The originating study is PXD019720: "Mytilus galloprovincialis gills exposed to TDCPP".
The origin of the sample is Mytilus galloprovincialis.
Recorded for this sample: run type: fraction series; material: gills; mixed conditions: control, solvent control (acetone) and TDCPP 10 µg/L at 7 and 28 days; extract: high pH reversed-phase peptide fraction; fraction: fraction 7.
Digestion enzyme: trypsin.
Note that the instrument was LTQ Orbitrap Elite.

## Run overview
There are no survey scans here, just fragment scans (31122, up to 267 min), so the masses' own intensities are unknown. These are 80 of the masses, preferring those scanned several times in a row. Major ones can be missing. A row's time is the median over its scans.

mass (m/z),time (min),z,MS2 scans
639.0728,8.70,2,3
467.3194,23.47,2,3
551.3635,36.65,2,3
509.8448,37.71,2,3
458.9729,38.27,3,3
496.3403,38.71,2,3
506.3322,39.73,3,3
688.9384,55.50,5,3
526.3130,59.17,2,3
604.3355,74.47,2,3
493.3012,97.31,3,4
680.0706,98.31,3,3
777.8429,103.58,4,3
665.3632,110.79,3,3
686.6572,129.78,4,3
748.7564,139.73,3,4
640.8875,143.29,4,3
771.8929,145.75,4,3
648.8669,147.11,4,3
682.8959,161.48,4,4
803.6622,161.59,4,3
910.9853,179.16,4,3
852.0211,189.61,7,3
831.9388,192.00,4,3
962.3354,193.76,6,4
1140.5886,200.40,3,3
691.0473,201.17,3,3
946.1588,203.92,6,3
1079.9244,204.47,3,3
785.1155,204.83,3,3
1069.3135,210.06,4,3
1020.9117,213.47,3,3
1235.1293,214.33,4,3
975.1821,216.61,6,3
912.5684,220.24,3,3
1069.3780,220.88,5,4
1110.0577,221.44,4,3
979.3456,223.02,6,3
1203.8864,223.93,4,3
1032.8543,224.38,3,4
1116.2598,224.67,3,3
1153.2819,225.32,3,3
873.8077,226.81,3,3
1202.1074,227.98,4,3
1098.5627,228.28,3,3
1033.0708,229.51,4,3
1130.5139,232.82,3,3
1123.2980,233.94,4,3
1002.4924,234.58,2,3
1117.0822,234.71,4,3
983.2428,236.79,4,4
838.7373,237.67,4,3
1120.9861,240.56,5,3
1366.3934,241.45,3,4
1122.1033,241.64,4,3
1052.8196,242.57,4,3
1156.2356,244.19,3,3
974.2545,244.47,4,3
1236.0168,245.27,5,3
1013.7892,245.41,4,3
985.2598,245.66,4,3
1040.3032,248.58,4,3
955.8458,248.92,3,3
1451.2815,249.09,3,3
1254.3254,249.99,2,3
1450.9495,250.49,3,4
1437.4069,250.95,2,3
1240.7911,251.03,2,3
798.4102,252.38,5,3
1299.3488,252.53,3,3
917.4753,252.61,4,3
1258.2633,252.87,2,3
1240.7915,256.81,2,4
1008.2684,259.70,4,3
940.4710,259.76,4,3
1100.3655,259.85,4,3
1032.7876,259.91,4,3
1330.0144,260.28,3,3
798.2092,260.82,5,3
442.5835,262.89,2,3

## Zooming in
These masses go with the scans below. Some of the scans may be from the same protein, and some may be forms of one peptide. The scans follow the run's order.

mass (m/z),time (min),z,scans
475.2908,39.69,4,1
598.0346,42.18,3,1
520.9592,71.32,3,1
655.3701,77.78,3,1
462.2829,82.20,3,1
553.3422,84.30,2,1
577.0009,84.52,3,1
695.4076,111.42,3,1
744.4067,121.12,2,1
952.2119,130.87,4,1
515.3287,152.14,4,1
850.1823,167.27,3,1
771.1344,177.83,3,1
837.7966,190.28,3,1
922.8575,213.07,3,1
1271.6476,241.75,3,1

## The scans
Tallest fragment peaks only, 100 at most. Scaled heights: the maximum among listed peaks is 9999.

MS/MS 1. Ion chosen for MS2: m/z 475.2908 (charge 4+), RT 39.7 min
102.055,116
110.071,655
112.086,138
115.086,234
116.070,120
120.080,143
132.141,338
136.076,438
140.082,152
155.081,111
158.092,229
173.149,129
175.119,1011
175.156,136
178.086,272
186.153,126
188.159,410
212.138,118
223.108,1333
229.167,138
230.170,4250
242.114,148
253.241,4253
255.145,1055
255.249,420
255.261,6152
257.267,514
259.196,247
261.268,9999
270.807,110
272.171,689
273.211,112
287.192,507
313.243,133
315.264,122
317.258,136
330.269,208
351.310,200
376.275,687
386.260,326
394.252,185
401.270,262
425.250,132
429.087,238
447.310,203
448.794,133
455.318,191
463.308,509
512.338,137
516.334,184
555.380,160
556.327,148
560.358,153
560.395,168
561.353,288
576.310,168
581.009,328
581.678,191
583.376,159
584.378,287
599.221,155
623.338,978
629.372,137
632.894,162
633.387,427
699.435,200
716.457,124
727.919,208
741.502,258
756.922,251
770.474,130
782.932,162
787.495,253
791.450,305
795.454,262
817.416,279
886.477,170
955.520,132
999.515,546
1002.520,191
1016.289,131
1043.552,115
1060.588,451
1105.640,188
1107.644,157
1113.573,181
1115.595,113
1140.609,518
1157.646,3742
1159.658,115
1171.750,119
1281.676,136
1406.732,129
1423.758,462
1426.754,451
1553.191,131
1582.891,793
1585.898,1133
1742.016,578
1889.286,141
Identified fragments:
mz,ion
102.055,immonium E
112.086,immonium R-NH3
158.092,y1-NH3
175.119,y1
230.170,cleaved tag
255.145,y2-NH3
259.196,a1
272.171,y2
287.192,b1
394.252,y5++
556.327,b7++
633.387,prec+++
699.435,y4-NH3
716.457,y4
741.502,b3
770.474,y5-NH3
787.495,y5
1060.588,y8
1140.609,y9-NH3
1157.646,y9
Best match: [TMT6plex]-GPK[TMT6plex]PGSEASK[TMT6plex]PR (prob. 0.99)

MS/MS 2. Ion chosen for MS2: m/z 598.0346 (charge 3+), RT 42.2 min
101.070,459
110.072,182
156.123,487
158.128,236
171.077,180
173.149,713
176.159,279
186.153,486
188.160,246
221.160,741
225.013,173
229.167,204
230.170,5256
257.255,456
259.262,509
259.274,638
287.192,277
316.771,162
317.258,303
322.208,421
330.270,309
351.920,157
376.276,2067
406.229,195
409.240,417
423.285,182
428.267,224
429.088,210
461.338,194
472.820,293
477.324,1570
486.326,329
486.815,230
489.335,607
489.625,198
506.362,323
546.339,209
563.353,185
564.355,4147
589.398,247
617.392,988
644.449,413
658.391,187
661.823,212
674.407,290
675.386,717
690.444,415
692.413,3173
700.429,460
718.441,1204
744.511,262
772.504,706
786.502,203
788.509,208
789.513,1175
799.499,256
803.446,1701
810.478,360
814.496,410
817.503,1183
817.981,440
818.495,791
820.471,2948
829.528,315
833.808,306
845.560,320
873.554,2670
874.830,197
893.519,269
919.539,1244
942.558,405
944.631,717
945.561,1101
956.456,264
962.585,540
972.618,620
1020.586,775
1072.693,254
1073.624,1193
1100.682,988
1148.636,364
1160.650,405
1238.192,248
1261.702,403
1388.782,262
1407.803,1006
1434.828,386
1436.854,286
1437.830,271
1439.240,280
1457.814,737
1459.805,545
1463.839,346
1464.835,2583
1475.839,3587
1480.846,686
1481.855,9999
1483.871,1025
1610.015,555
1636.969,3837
Identified fragments:
mz,ion
101.070,immonium Q
230.170,cleaved tag
376.276,y1
477.324,y2
486.815,b5++
658.391,b8++
674.407,y4-H2O
675.386,y4-NH3
692.413,y4
744.511,a3
772.504,b3
803.446,y5-NH3
820.471,y5
944.631,a5
972.618,b5
1020.586,y7
1072.693,a6
1100.682,b6
Best match: [TMT6plex]-QGK[TMT6plex]VTQNTTK[TMT6plex] (prob. 0.80) / [TMT6plex]-QGK[TMT6plex]TVQNTTK[TMT6plex] (prob. 0.20)

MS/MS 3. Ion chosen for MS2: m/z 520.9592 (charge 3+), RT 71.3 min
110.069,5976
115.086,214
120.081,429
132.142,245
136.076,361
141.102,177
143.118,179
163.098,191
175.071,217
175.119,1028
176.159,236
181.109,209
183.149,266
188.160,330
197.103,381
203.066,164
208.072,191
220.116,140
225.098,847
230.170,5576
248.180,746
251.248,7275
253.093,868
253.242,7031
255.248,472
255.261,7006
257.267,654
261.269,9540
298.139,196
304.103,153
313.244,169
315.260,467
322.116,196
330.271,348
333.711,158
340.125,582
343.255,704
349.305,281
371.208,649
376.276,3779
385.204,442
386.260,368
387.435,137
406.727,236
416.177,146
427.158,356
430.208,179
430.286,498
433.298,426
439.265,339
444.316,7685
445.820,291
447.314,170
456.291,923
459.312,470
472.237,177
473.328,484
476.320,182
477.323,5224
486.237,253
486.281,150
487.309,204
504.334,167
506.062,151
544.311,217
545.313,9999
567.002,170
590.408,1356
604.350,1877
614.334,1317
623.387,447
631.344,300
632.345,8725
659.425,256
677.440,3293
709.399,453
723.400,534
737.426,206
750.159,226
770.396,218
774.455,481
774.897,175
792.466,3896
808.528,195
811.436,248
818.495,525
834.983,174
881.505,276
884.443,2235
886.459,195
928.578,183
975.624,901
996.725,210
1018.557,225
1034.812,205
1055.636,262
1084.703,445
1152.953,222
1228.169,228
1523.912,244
Identified fragments:
mz,ion
175.071,int. SD-CO
197.103,int. SH-CO
203.066,int. SD
225.098,int. SH
230.170,cleaved tag
253.093,int. HD
315.260,a1
322.116,int. DSH-H2O
340.125,int. DSH
343.255,b1
376.276,y1
385.204,b5++
427.158,int. SDSH
430.286,b2
459.312,y2-H2O
477.323,y2
486.237,b7++
545.313,b3
590.408,y3
604.350,a4
614.334,b4-H2O
632.345,b4
659.425,y4-H2O
677.440,y4
774.455,y5-H2O
792.466,y5
Best match: [TMT6plex]-LSDSHDSLTK[TMT6plex] (prob. 0.99)

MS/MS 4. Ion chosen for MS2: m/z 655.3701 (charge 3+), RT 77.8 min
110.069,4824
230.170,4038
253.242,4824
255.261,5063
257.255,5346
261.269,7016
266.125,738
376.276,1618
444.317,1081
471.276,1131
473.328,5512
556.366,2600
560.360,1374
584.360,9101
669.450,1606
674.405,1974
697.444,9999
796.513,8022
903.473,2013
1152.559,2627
Identified fragments:
mz,ion
110.069,immonium H
230.170,cleaved tag
266.125,int. HQ
376.276,y1
471.276,b3
473.328,y2
556.366,a4
560.360,y3
584.360,b4
669.450,a5
674.405,y4
697.444,b5
796.513,b6
903.473,y6
Best match: [TMT6plex]-GPSLIVHQNDNSPK[TMT6plex] (prob. 0.99)

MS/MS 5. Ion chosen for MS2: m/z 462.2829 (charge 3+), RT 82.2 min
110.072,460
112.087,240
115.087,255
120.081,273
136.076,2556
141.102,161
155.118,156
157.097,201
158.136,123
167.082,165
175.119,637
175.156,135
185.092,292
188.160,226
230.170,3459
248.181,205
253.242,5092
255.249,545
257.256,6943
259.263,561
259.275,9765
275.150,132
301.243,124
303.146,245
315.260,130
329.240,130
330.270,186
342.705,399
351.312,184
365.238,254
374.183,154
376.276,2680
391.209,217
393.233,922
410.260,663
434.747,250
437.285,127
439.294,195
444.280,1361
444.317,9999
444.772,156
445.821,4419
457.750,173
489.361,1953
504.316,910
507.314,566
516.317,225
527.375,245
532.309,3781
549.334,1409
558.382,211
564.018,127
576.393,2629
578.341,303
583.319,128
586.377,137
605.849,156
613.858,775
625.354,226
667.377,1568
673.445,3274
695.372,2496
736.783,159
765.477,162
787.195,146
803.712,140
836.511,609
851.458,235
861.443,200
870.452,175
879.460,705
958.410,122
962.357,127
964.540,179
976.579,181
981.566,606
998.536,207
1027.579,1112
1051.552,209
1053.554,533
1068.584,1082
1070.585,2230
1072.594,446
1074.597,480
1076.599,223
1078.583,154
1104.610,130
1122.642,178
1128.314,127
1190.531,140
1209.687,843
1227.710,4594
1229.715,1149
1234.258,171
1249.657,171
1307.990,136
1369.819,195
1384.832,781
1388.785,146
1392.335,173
Identified fragments:
mz,ion
112.087,immonium R-NH3
136.076,immonium Y
230.170,cleaved tag
365.238,a1
376.276,y1
393.233,b1
489.361,y2
532.309,b2-NH3
549.334,b2
558.382,y3-H2O
576.393,y3
673.445,y4
695.372,b3-NH3
836.511,y5
879.460,b5-NH3
1384.832,prec
Best match: [TMT6plex]-YRYPSLK[TMT6plex] (prob. 0.99)

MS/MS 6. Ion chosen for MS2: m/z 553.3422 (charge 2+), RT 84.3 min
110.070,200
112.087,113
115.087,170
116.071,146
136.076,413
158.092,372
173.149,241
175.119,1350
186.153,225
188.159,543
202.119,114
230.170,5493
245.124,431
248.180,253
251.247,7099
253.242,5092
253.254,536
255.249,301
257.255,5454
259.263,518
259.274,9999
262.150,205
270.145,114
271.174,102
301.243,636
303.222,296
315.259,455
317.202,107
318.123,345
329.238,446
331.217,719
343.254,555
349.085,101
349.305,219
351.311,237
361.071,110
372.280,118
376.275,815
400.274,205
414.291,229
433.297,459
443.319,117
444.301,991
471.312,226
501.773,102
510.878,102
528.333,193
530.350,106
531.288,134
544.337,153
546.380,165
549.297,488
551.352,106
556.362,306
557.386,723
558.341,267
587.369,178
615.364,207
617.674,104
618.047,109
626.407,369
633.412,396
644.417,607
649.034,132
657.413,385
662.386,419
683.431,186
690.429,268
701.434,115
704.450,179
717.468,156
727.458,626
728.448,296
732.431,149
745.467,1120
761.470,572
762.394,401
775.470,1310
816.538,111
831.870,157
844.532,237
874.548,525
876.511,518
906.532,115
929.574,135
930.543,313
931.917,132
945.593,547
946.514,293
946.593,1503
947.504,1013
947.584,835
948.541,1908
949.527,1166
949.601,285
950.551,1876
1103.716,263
Identified fragments:
mz,ion
112.087,immonium R-NH3
158.092,y1-NH3
175.119,y1
230.170,cleaved tag
245.124,y2-NH3
262.150,y2
303.222,a1
331.217,b1
444.301,b2
531.288,y5-H2O
544.337,prec-H2O++
549.297,y5
557.386,b3
626.407,b4-H2O
644.417,b4
662.386,y6
717.468,a5
727.458,b5-H2O
745.467,b5
775.470,y7
816.538,a6
844.532,b6
Best match: [TMT6plex]-TLISTVSR (prob. 0.95)
Likely interfering peptide: [TMT6plex]-VAASLGK[TMT6plex] (2+), giving y1 376.275, b2 400.274, y2 433.297, b3 471.312, y3 546.380, b4 558.341, y4 633.412, y5 704.450, b6 728.448

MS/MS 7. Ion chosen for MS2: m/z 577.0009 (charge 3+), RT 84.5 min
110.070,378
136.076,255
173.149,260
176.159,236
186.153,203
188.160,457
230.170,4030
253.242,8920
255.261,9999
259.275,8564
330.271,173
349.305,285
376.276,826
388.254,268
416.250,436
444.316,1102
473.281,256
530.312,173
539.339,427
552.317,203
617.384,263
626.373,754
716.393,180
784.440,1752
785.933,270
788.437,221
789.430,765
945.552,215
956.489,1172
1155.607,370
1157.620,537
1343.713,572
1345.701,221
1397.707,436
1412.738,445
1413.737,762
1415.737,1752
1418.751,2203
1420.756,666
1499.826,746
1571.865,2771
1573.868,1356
Identified fragments:
mz,ion
136.076,immonium Y
230.170,cleaved tag
376.276,y1
388.254,a1
416.250,b1
473.281,b4++
539.339,y2
552.317,b6++
626.373,y3
784.440,y5
945.552,b4
956.489,y7
Best match: [TMT6plex]-WK[TMT6plex]GDGTSYK[TMT6plex] (prob. 0.90)

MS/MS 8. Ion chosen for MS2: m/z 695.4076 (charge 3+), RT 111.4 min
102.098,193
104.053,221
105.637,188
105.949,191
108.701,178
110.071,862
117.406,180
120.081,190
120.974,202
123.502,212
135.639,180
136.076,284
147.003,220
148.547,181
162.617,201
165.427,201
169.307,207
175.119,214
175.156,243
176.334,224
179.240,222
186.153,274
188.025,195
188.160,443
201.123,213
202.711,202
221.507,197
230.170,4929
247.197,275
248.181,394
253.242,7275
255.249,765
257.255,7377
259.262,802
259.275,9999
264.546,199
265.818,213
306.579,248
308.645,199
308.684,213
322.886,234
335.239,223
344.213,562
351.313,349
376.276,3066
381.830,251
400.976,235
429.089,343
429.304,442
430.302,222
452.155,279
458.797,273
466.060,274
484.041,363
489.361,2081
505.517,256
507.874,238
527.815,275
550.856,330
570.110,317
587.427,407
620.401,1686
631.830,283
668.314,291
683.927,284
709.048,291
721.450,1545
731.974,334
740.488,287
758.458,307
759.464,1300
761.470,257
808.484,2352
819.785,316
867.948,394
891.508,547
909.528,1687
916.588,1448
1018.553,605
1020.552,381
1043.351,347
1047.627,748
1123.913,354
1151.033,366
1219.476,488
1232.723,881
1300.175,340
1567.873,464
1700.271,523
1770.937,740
Identified fragments:
mz,ion
104.053,immonium M
230.170,cleaved tag
376.276,y1
458.797,b4++
489.361,y2
587.427,b1
620.401,y3
721.450,y4
808.484,y5
909.528,y6
916.588,b4
1020.552,y7-NH3
1047.627,b5
Best match: [TMT6plex]-K[TMT6plex]LTDMQTSTMIK[TMT6plex] (prob. 0.99)

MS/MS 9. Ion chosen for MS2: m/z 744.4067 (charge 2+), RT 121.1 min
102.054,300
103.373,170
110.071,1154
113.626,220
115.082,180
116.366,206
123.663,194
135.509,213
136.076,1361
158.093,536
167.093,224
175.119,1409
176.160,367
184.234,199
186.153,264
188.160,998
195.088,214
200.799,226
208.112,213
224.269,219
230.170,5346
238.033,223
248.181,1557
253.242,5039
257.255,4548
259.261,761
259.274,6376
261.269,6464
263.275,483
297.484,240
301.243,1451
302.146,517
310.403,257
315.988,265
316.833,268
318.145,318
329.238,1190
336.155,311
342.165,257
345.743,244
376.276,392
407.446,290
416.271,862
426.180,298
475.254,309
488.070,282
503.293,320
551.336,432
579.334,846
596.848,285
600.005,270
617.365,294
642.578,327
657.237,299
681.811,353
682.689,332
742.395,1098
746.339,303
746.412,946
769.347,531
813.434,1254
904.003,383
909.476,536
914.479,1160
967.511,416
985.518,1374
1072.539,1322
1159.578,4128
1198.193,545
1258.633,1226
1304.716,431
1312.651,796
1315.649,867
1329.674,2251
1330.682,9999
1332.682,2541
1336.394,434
Identified fragments:
mz,ion
136.076,immonium Y
158.093,y1-NH3
175.119,y1
230.170,cleaved tag
301.243,a1
302.146,y3-NH3
318.145,int. YAT-H2O
329.238,b1
336.155,int. YAT
416.271,b2
503.293,y5
551.336,a3
579.334,b3
742.395,b4
746.412,y8
813.434,b5
909.476,y9
914.479,b6
967.511,b7-H2O
985.518,b7
1072.539,y10
1159.578,y11
Best match: [TMT6plex]-VSYYATALAGSR (prob. 0.99)

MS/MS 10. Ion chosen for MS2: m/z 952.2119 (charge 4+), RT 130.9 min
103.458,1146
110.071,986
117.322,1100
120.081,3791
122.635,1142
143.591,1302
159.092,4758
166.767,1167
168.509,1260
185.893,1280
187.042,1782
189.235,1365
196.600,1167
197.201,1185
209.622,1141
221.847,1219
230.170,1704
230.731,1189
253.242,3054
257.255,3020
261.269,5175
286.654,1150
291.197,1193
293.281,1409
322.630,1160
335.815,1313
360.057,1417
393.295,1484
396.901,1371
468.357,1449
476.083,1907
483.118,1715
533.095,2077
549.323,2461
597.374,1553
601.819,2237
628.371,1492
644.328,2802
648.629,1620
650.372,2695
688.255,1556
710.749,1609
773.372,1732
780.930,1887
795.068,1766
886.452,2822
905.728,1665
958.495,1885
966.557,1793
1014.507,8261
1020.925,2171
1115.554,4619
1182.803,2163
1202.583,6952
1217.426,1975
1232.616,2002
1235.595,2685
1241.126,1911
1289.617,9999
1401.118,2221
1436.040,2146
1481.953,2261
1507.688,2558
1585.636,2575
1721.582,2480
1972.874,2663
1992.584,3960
Identified fragments:
mz,ion
110.071,immonium H
120.081,immonium F
159.092,immonium W
230.170,cleaved tag
549.323,b3
644.328,y5
650.372,b4
773.372,y6
886.452,y7
1014.507,y9
1115.554,y10
1202.583,y11
1289.617,y12
Best match: [TMT6plex]-GYVTPVK[TMT6plex]DQGQC[Carbamidomethyl]GSC[Carbamidomethyl]WSFSSTGALEGQHFR with an M+1 precursor (prob. 0.90)

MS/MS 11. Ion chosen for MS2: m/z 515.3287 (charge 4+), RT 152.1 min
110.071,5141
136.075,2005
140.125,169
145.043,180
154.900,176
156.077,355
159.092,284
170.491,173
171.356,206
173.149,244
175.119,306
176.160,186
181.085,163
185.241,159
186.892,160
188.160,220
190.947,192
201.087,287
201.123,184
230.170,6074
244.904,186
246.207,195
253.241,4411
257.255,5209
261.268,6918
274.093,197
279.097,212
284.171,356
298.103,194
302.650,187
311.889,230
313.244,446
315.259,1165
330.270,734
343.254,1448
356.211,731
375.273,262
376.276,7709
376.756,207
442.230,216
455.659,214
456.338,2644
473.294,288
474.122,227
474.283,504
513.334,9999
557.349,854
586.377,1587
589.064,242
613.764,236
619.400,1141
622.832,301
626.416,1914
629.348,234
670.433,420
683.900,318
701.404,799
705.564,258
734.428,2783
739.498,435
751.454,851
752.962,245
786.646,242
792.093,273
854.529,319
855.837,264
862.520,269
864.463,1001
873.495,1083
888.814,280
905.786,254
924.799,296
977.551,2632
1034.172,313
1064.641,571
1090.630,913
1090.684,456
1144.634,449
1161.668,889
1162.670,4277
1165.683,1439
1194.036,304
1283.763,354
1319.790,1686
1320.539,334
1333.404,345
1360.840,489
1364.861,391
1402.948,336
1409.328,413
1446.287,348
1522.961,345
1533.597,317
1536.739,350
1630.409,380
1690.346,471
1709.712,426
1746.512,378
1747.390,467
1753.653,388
Identified fragments:
mz,ion
110.071,immonium H
136.075,immonium Y
230.170,cleaved tag
315.259,a1
343.254,b1
376.276,y1
456.338,b2
513.334,y2
586.377,int. DK[TMT6plex]L
619.400,b3
626.416,y3
701.404,int. DK[TMT6plex]LD
734.428,b4
739.498,y4
854.529,y5
1319.790,b7
Best match: [TMT6plex]-ILYDK[TMT6plex]LDILHK[TMT6plex] (prob. 0.99)

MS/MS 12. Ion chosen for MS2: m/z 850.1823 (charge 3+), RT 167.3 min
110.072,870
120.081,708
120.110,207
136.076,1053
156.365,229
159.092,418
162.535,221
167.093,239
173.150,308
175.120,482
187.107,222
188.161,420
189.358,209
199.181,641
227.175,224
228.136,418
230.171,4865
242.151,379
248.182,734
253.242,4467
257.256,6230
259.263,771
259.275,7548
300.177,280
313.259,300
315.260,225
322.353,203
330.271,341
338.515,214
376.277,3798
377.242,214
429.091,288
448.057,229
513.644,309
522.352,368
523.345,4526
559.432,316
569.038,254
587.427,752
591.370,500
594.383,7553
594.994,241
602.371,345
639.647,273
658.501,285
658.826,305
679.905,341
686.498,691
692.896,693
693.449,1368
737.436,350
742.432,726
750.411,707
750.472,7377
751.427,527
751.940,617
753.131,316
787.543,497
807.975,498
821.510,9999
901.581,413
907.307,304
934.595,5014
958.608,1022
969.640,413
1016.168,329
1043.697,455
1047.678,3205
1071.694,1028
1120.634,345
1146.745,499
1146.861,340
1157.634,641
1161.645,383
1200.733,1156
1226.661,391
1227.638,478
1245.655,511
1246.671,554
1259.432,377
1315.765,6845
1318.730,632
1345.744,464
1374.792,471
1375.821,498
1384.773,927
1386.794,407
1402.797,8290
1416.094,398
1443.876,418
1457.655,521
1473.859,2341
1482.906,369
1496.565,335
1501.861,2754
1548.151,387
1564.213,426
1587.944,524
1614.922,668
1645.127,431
Identified fragments:
mz,ion
120.081,immonium F
187.107,int. SV
199.181,int. LI-CO
227.175,int. LI
228.136,int. GGL
230.171,cleaved tag
242.151,int. IAG
376.277,y1
523.345,y2
559.432,a1
587.427,b1
594.383,y3
658.501,a2
686.498,b2
692.896,b10-H2O++
693.449,y4
742.432,b11-H2O++
750.472,y5
787.543,b3
807.975,b12++
821.510,y6
901.581,b5
934.595,y7
958.608,b6
1043.697,a7
1047.678,y8
1071.694,b7
1146.745,y9
1200.733,b8
1315.765,b9
1374.792,a10
1384.773,b10-H2O
1402.797,b10
1473.859,a11
1501.861,b11
Best match: [TMT6plex]-K[TMT6plex]VTGGGLEDSVLIAGVAFK[TMT6plex] (prob. 0.99)

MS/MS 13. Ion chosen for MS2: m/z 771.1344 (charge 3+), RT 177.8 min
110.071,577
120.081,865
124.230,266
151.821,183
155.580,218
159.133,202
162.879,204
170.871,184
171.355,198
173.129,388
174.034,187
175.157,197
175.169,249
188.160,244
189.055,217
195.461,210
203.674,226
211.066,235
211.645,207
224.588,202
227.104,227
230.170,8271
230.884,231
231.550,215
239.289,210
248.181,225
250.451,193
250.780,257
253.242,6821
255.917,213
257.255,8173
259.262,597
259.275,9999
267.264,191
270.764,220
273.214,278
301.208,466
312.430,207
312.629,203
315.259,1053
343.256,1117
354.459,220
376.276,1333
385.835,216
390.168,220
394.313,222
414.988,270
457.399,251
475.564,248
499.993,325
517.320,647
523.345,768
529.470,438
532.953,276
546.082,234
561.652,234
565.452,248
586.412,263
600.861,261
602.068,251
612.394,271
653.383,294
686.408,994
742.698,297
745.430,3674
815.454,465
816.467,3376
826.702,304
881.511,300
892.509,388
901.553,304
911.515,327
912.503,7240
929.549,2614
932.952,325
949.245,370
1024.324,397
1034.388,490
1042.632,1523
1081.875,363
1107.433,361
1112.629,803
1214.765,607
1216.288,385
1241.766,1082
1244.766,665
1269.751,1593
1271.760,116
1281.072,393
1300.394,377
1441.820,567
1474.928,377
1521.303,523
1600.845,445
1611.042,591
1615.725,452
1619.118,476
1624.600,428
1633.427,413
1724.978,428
Identified fragments:
mz,ion
120.081,immonium F
230.170,cleaved tag
315.259,a1
343.256,b1
376.276,y1
390.168,int. PEY
517.320,b3
523.345,y2
612.394,b4-H2O
686.408,y3
745.430,b5
815.454,y4
816.467,b6
901.553,a7
912.503,y5
929.549,b7
1042.632,b8
1269.751,y6
Best match: [TMT6plex]-LSSIDALIK[TMT6plex]PEYFK[TMT6plex] (prob. 0.99)

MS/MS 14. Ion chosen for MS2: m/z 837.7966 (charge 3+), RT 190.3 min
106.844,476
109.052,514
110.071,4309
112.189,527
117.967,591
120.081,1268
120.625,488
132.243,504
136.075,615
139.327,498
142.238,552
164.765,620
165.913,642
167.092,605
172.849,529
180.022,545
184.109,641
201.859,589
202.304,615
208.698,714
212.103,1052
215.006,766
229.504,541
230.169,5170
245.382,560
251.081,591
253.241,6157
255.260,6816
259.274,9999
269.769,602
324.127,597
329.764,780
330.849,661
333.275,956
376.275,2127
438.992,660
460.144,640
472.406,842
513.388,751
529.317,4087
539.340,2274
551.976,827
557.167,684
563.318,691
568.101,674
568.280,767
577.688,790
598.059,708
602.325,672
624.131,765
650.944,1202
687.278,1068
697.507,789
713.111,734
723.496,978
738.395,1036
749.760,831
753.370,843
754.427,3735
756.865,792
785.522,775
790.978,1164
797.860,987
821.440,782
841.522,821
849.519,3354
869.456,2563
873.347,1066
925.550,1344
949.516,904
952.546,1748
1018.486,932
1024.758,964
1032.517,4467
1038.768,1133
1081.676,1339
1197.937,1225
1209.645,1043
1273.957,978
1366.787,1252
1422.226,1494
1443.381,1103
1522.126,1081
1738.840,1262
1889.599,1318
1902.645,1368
Identified fragments:
mz,ion
120.081,immonium F
136.075,immonium Y
230.169,cleaved tag
376.275,y1
539.340,y2
754.427,y4
849.519,b3
869.456,y5
1032.517,y6
1366.787,b7
Best match: [TMT6plex]-FK[TMT6plex]DIFQEIYDSQYK[TMT6plex] (prob. 0.99)

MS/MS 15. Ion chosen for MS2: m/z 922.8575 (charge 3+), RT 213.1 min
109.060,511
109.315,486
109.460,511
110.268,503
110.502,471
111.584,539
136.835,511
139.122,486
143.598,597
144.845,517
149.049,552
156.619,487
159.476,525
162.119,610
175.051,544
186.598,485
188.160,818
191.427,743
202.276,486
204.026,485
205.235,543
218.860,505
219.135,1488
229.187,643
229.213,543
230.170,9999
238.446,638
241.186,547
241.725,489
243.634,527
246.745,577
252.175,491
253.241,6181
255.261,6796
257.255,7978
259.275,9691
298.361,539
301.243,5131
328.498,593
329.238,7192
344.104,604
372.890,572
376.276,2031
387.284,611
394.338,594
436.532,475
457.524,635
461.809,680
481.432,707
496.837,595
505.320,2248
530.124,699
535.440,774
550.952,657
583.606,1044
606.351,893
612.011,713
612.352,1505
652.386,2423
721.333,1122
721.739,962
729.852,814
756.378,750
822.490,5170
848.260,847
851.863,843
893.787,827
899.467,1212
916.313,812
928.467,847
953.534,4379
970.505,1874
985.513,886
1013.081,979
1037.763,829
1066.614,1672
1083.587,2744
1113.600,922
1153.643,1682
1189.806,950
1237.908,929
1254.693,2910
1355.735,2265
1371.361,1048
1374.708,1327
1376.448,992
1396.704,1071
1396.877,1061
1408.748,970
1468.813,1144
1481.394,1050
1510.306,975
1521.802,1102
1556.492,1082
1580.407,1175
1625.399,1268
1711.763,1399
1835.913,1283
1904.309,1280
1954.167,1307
Identified fragments:
mz,ion
230.170,cleaved tag
301.243,a1
329.238,b1
376.276,y1
505.320,y2
612.352,b4
652.386,y3
822.490,y5
899.467,int. PADEK[TMT6plex]E
953.534,y6
1066.614,y7
1153.643,y8
1254.693,y9
1355.735,y10
1468.813,y11
Best match: [TMT6plex]-VPADEK[TMT6plex]EALTTSLMGLFEK[TMT6plex] (prob. 0.99)

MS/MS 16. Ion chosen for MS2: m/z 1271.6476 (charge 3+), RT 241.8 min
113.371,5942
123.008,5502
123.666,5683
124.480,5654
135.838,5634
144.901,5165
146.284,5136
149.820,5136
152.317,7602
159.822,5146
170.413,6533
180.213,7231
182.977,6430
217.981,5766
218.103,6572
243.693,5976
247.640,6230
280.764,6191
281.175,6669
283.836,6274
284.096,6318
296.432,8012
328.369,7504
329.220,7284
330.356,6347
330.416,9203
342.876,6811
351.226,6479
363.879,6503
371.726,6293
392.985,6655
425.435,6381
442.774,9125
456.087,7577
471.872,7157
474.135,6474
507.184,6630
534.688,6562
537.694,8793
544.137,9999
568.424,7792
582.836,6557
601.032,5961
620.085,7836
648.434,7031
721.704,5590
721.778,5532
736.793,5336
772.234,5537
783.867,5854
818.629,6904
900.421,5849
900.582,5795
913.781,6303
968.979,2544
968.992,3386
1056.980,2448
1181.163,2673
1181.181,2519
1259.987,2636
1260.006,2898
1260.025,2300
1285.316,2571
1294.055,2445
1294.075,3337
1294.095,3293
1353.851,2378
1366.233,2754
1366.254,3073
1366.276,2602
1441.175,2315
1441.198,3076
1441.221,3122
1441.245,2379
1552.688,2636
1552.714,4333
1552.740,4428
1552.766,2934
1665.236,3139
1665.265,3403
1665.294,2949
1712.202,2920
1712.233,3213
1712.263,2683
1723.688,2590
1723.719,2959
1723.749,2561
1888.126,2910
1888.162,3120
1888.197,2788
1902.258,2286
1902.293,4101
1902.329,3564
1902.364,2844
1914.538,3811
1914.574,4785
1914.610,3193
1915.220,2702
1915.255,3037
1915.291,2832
Identified fragments: none
Best match: no confident match

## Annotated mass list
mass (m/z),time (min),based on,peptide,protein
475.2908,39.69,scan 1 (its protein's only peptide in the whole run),[TMT6plex]-GPK[TMT6plex]PGSEASK[TMT6plex]PR,Major vault protein (A0A8B6C603) (rests on one peptide)
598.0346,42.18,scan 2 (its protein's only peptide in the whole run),[TMT6plex]-QGK[TMT6plex]VTQNTTK[TMT6plex] (uncertain),"PH domain-containing protein (A0A8B6BUB6), if the peptide is right (rests on one peptide)"
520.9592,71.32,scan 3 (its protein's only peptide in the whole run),[TMT6plex]-LSDSHDSLTK[TMT6plex],DUF4795 domain-containing protein (A0A8B6G5Q9) (rests on one peptide)
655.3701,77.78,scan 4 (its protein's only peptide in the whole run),[TMT6plex]-GPSLIVHQNDNSPK[TMT6plex],Arf-GAP domain and FG repeats-containing protein 1 (A0A8B6BJ41) (rests on one peptide)
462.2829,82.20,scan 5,[TMT6plex]-YRYPSLK[TMT6plex],60S ribosomal protein L29 (A0A8B6ENI6)
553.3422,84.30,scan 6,[TMT6plex]-TLISTVSR,hydroxymethylglutaryl-CoA lyase (A0A8B6BYN4)
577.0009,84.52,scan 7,[TMT6plex]-WK[TMT6plex]GDGTSYK[TMT6plex],Uncharacterized protein (A0A8B6BGR1)
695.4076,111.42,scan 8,[TMT6plex]-K[TMT6plex]LTDMQTSTMIK[TMT6plex],Protein argonaute-1 (A0A140H128)
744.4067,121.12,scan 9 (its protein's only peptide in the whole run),[TMT6plex]-VSYYATALAGSR,Shootin-1 (A0A8B6HQX5) (rests on one peptide)
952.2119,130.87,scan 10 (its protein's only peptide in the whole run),[TMT6plex]-GYVTPVK[TMT6plex]DQGQC[Carbamidomethyl]GSC[Carbamidomethyl]WSFSSTGALEGQHFR with an M+1 precursor,Cathepsin L (A0A8B6EK66) (rests on one peptide)
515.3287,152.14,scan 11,[TMT6plex]-ILYDK[TMT6plex]LDILHK[TMT6plex],T-complex protein 1 subunit eta (A0A8B6BDM5)
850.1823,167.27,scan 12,[TMT6plex]-K[TMT6plex]VTGGGLEDSVLIAGVAFK[TMT6plex],T-complex protein 1 subunit eta (A0A8B6BDM5)
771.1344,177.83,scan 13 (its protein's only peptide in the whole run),[TMT6plex]-LSSIDALIK[TMT6plex]PEYFK[TMT6plex],MACPF domain-containing protein (A0A8B6FYU4) (rests on one peptide)
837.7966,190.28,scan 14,[TMT6plex]-FK[TMT6plex]DIFQEIYDSQYK[TMT6plex],isocitrate dehydrogenase (NADP(+)) (A0A8B6C864)
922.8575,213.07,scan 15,[TMT6plex]-VPADEK[TMT6plex]EALTTSLMGLFEK[TMT6plex],Rab GDP dissociation inhibitor (A0A8B6BG90)
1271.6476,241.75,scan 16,no label,-

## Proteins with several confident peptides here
- Scans 11 and 12: 2 peptides of T-complex protein 1 subunit eta (MGAL_10B032682, A0A8B6BDM5). These scans cover residues 198-216 and 272-282 of its 542 residues.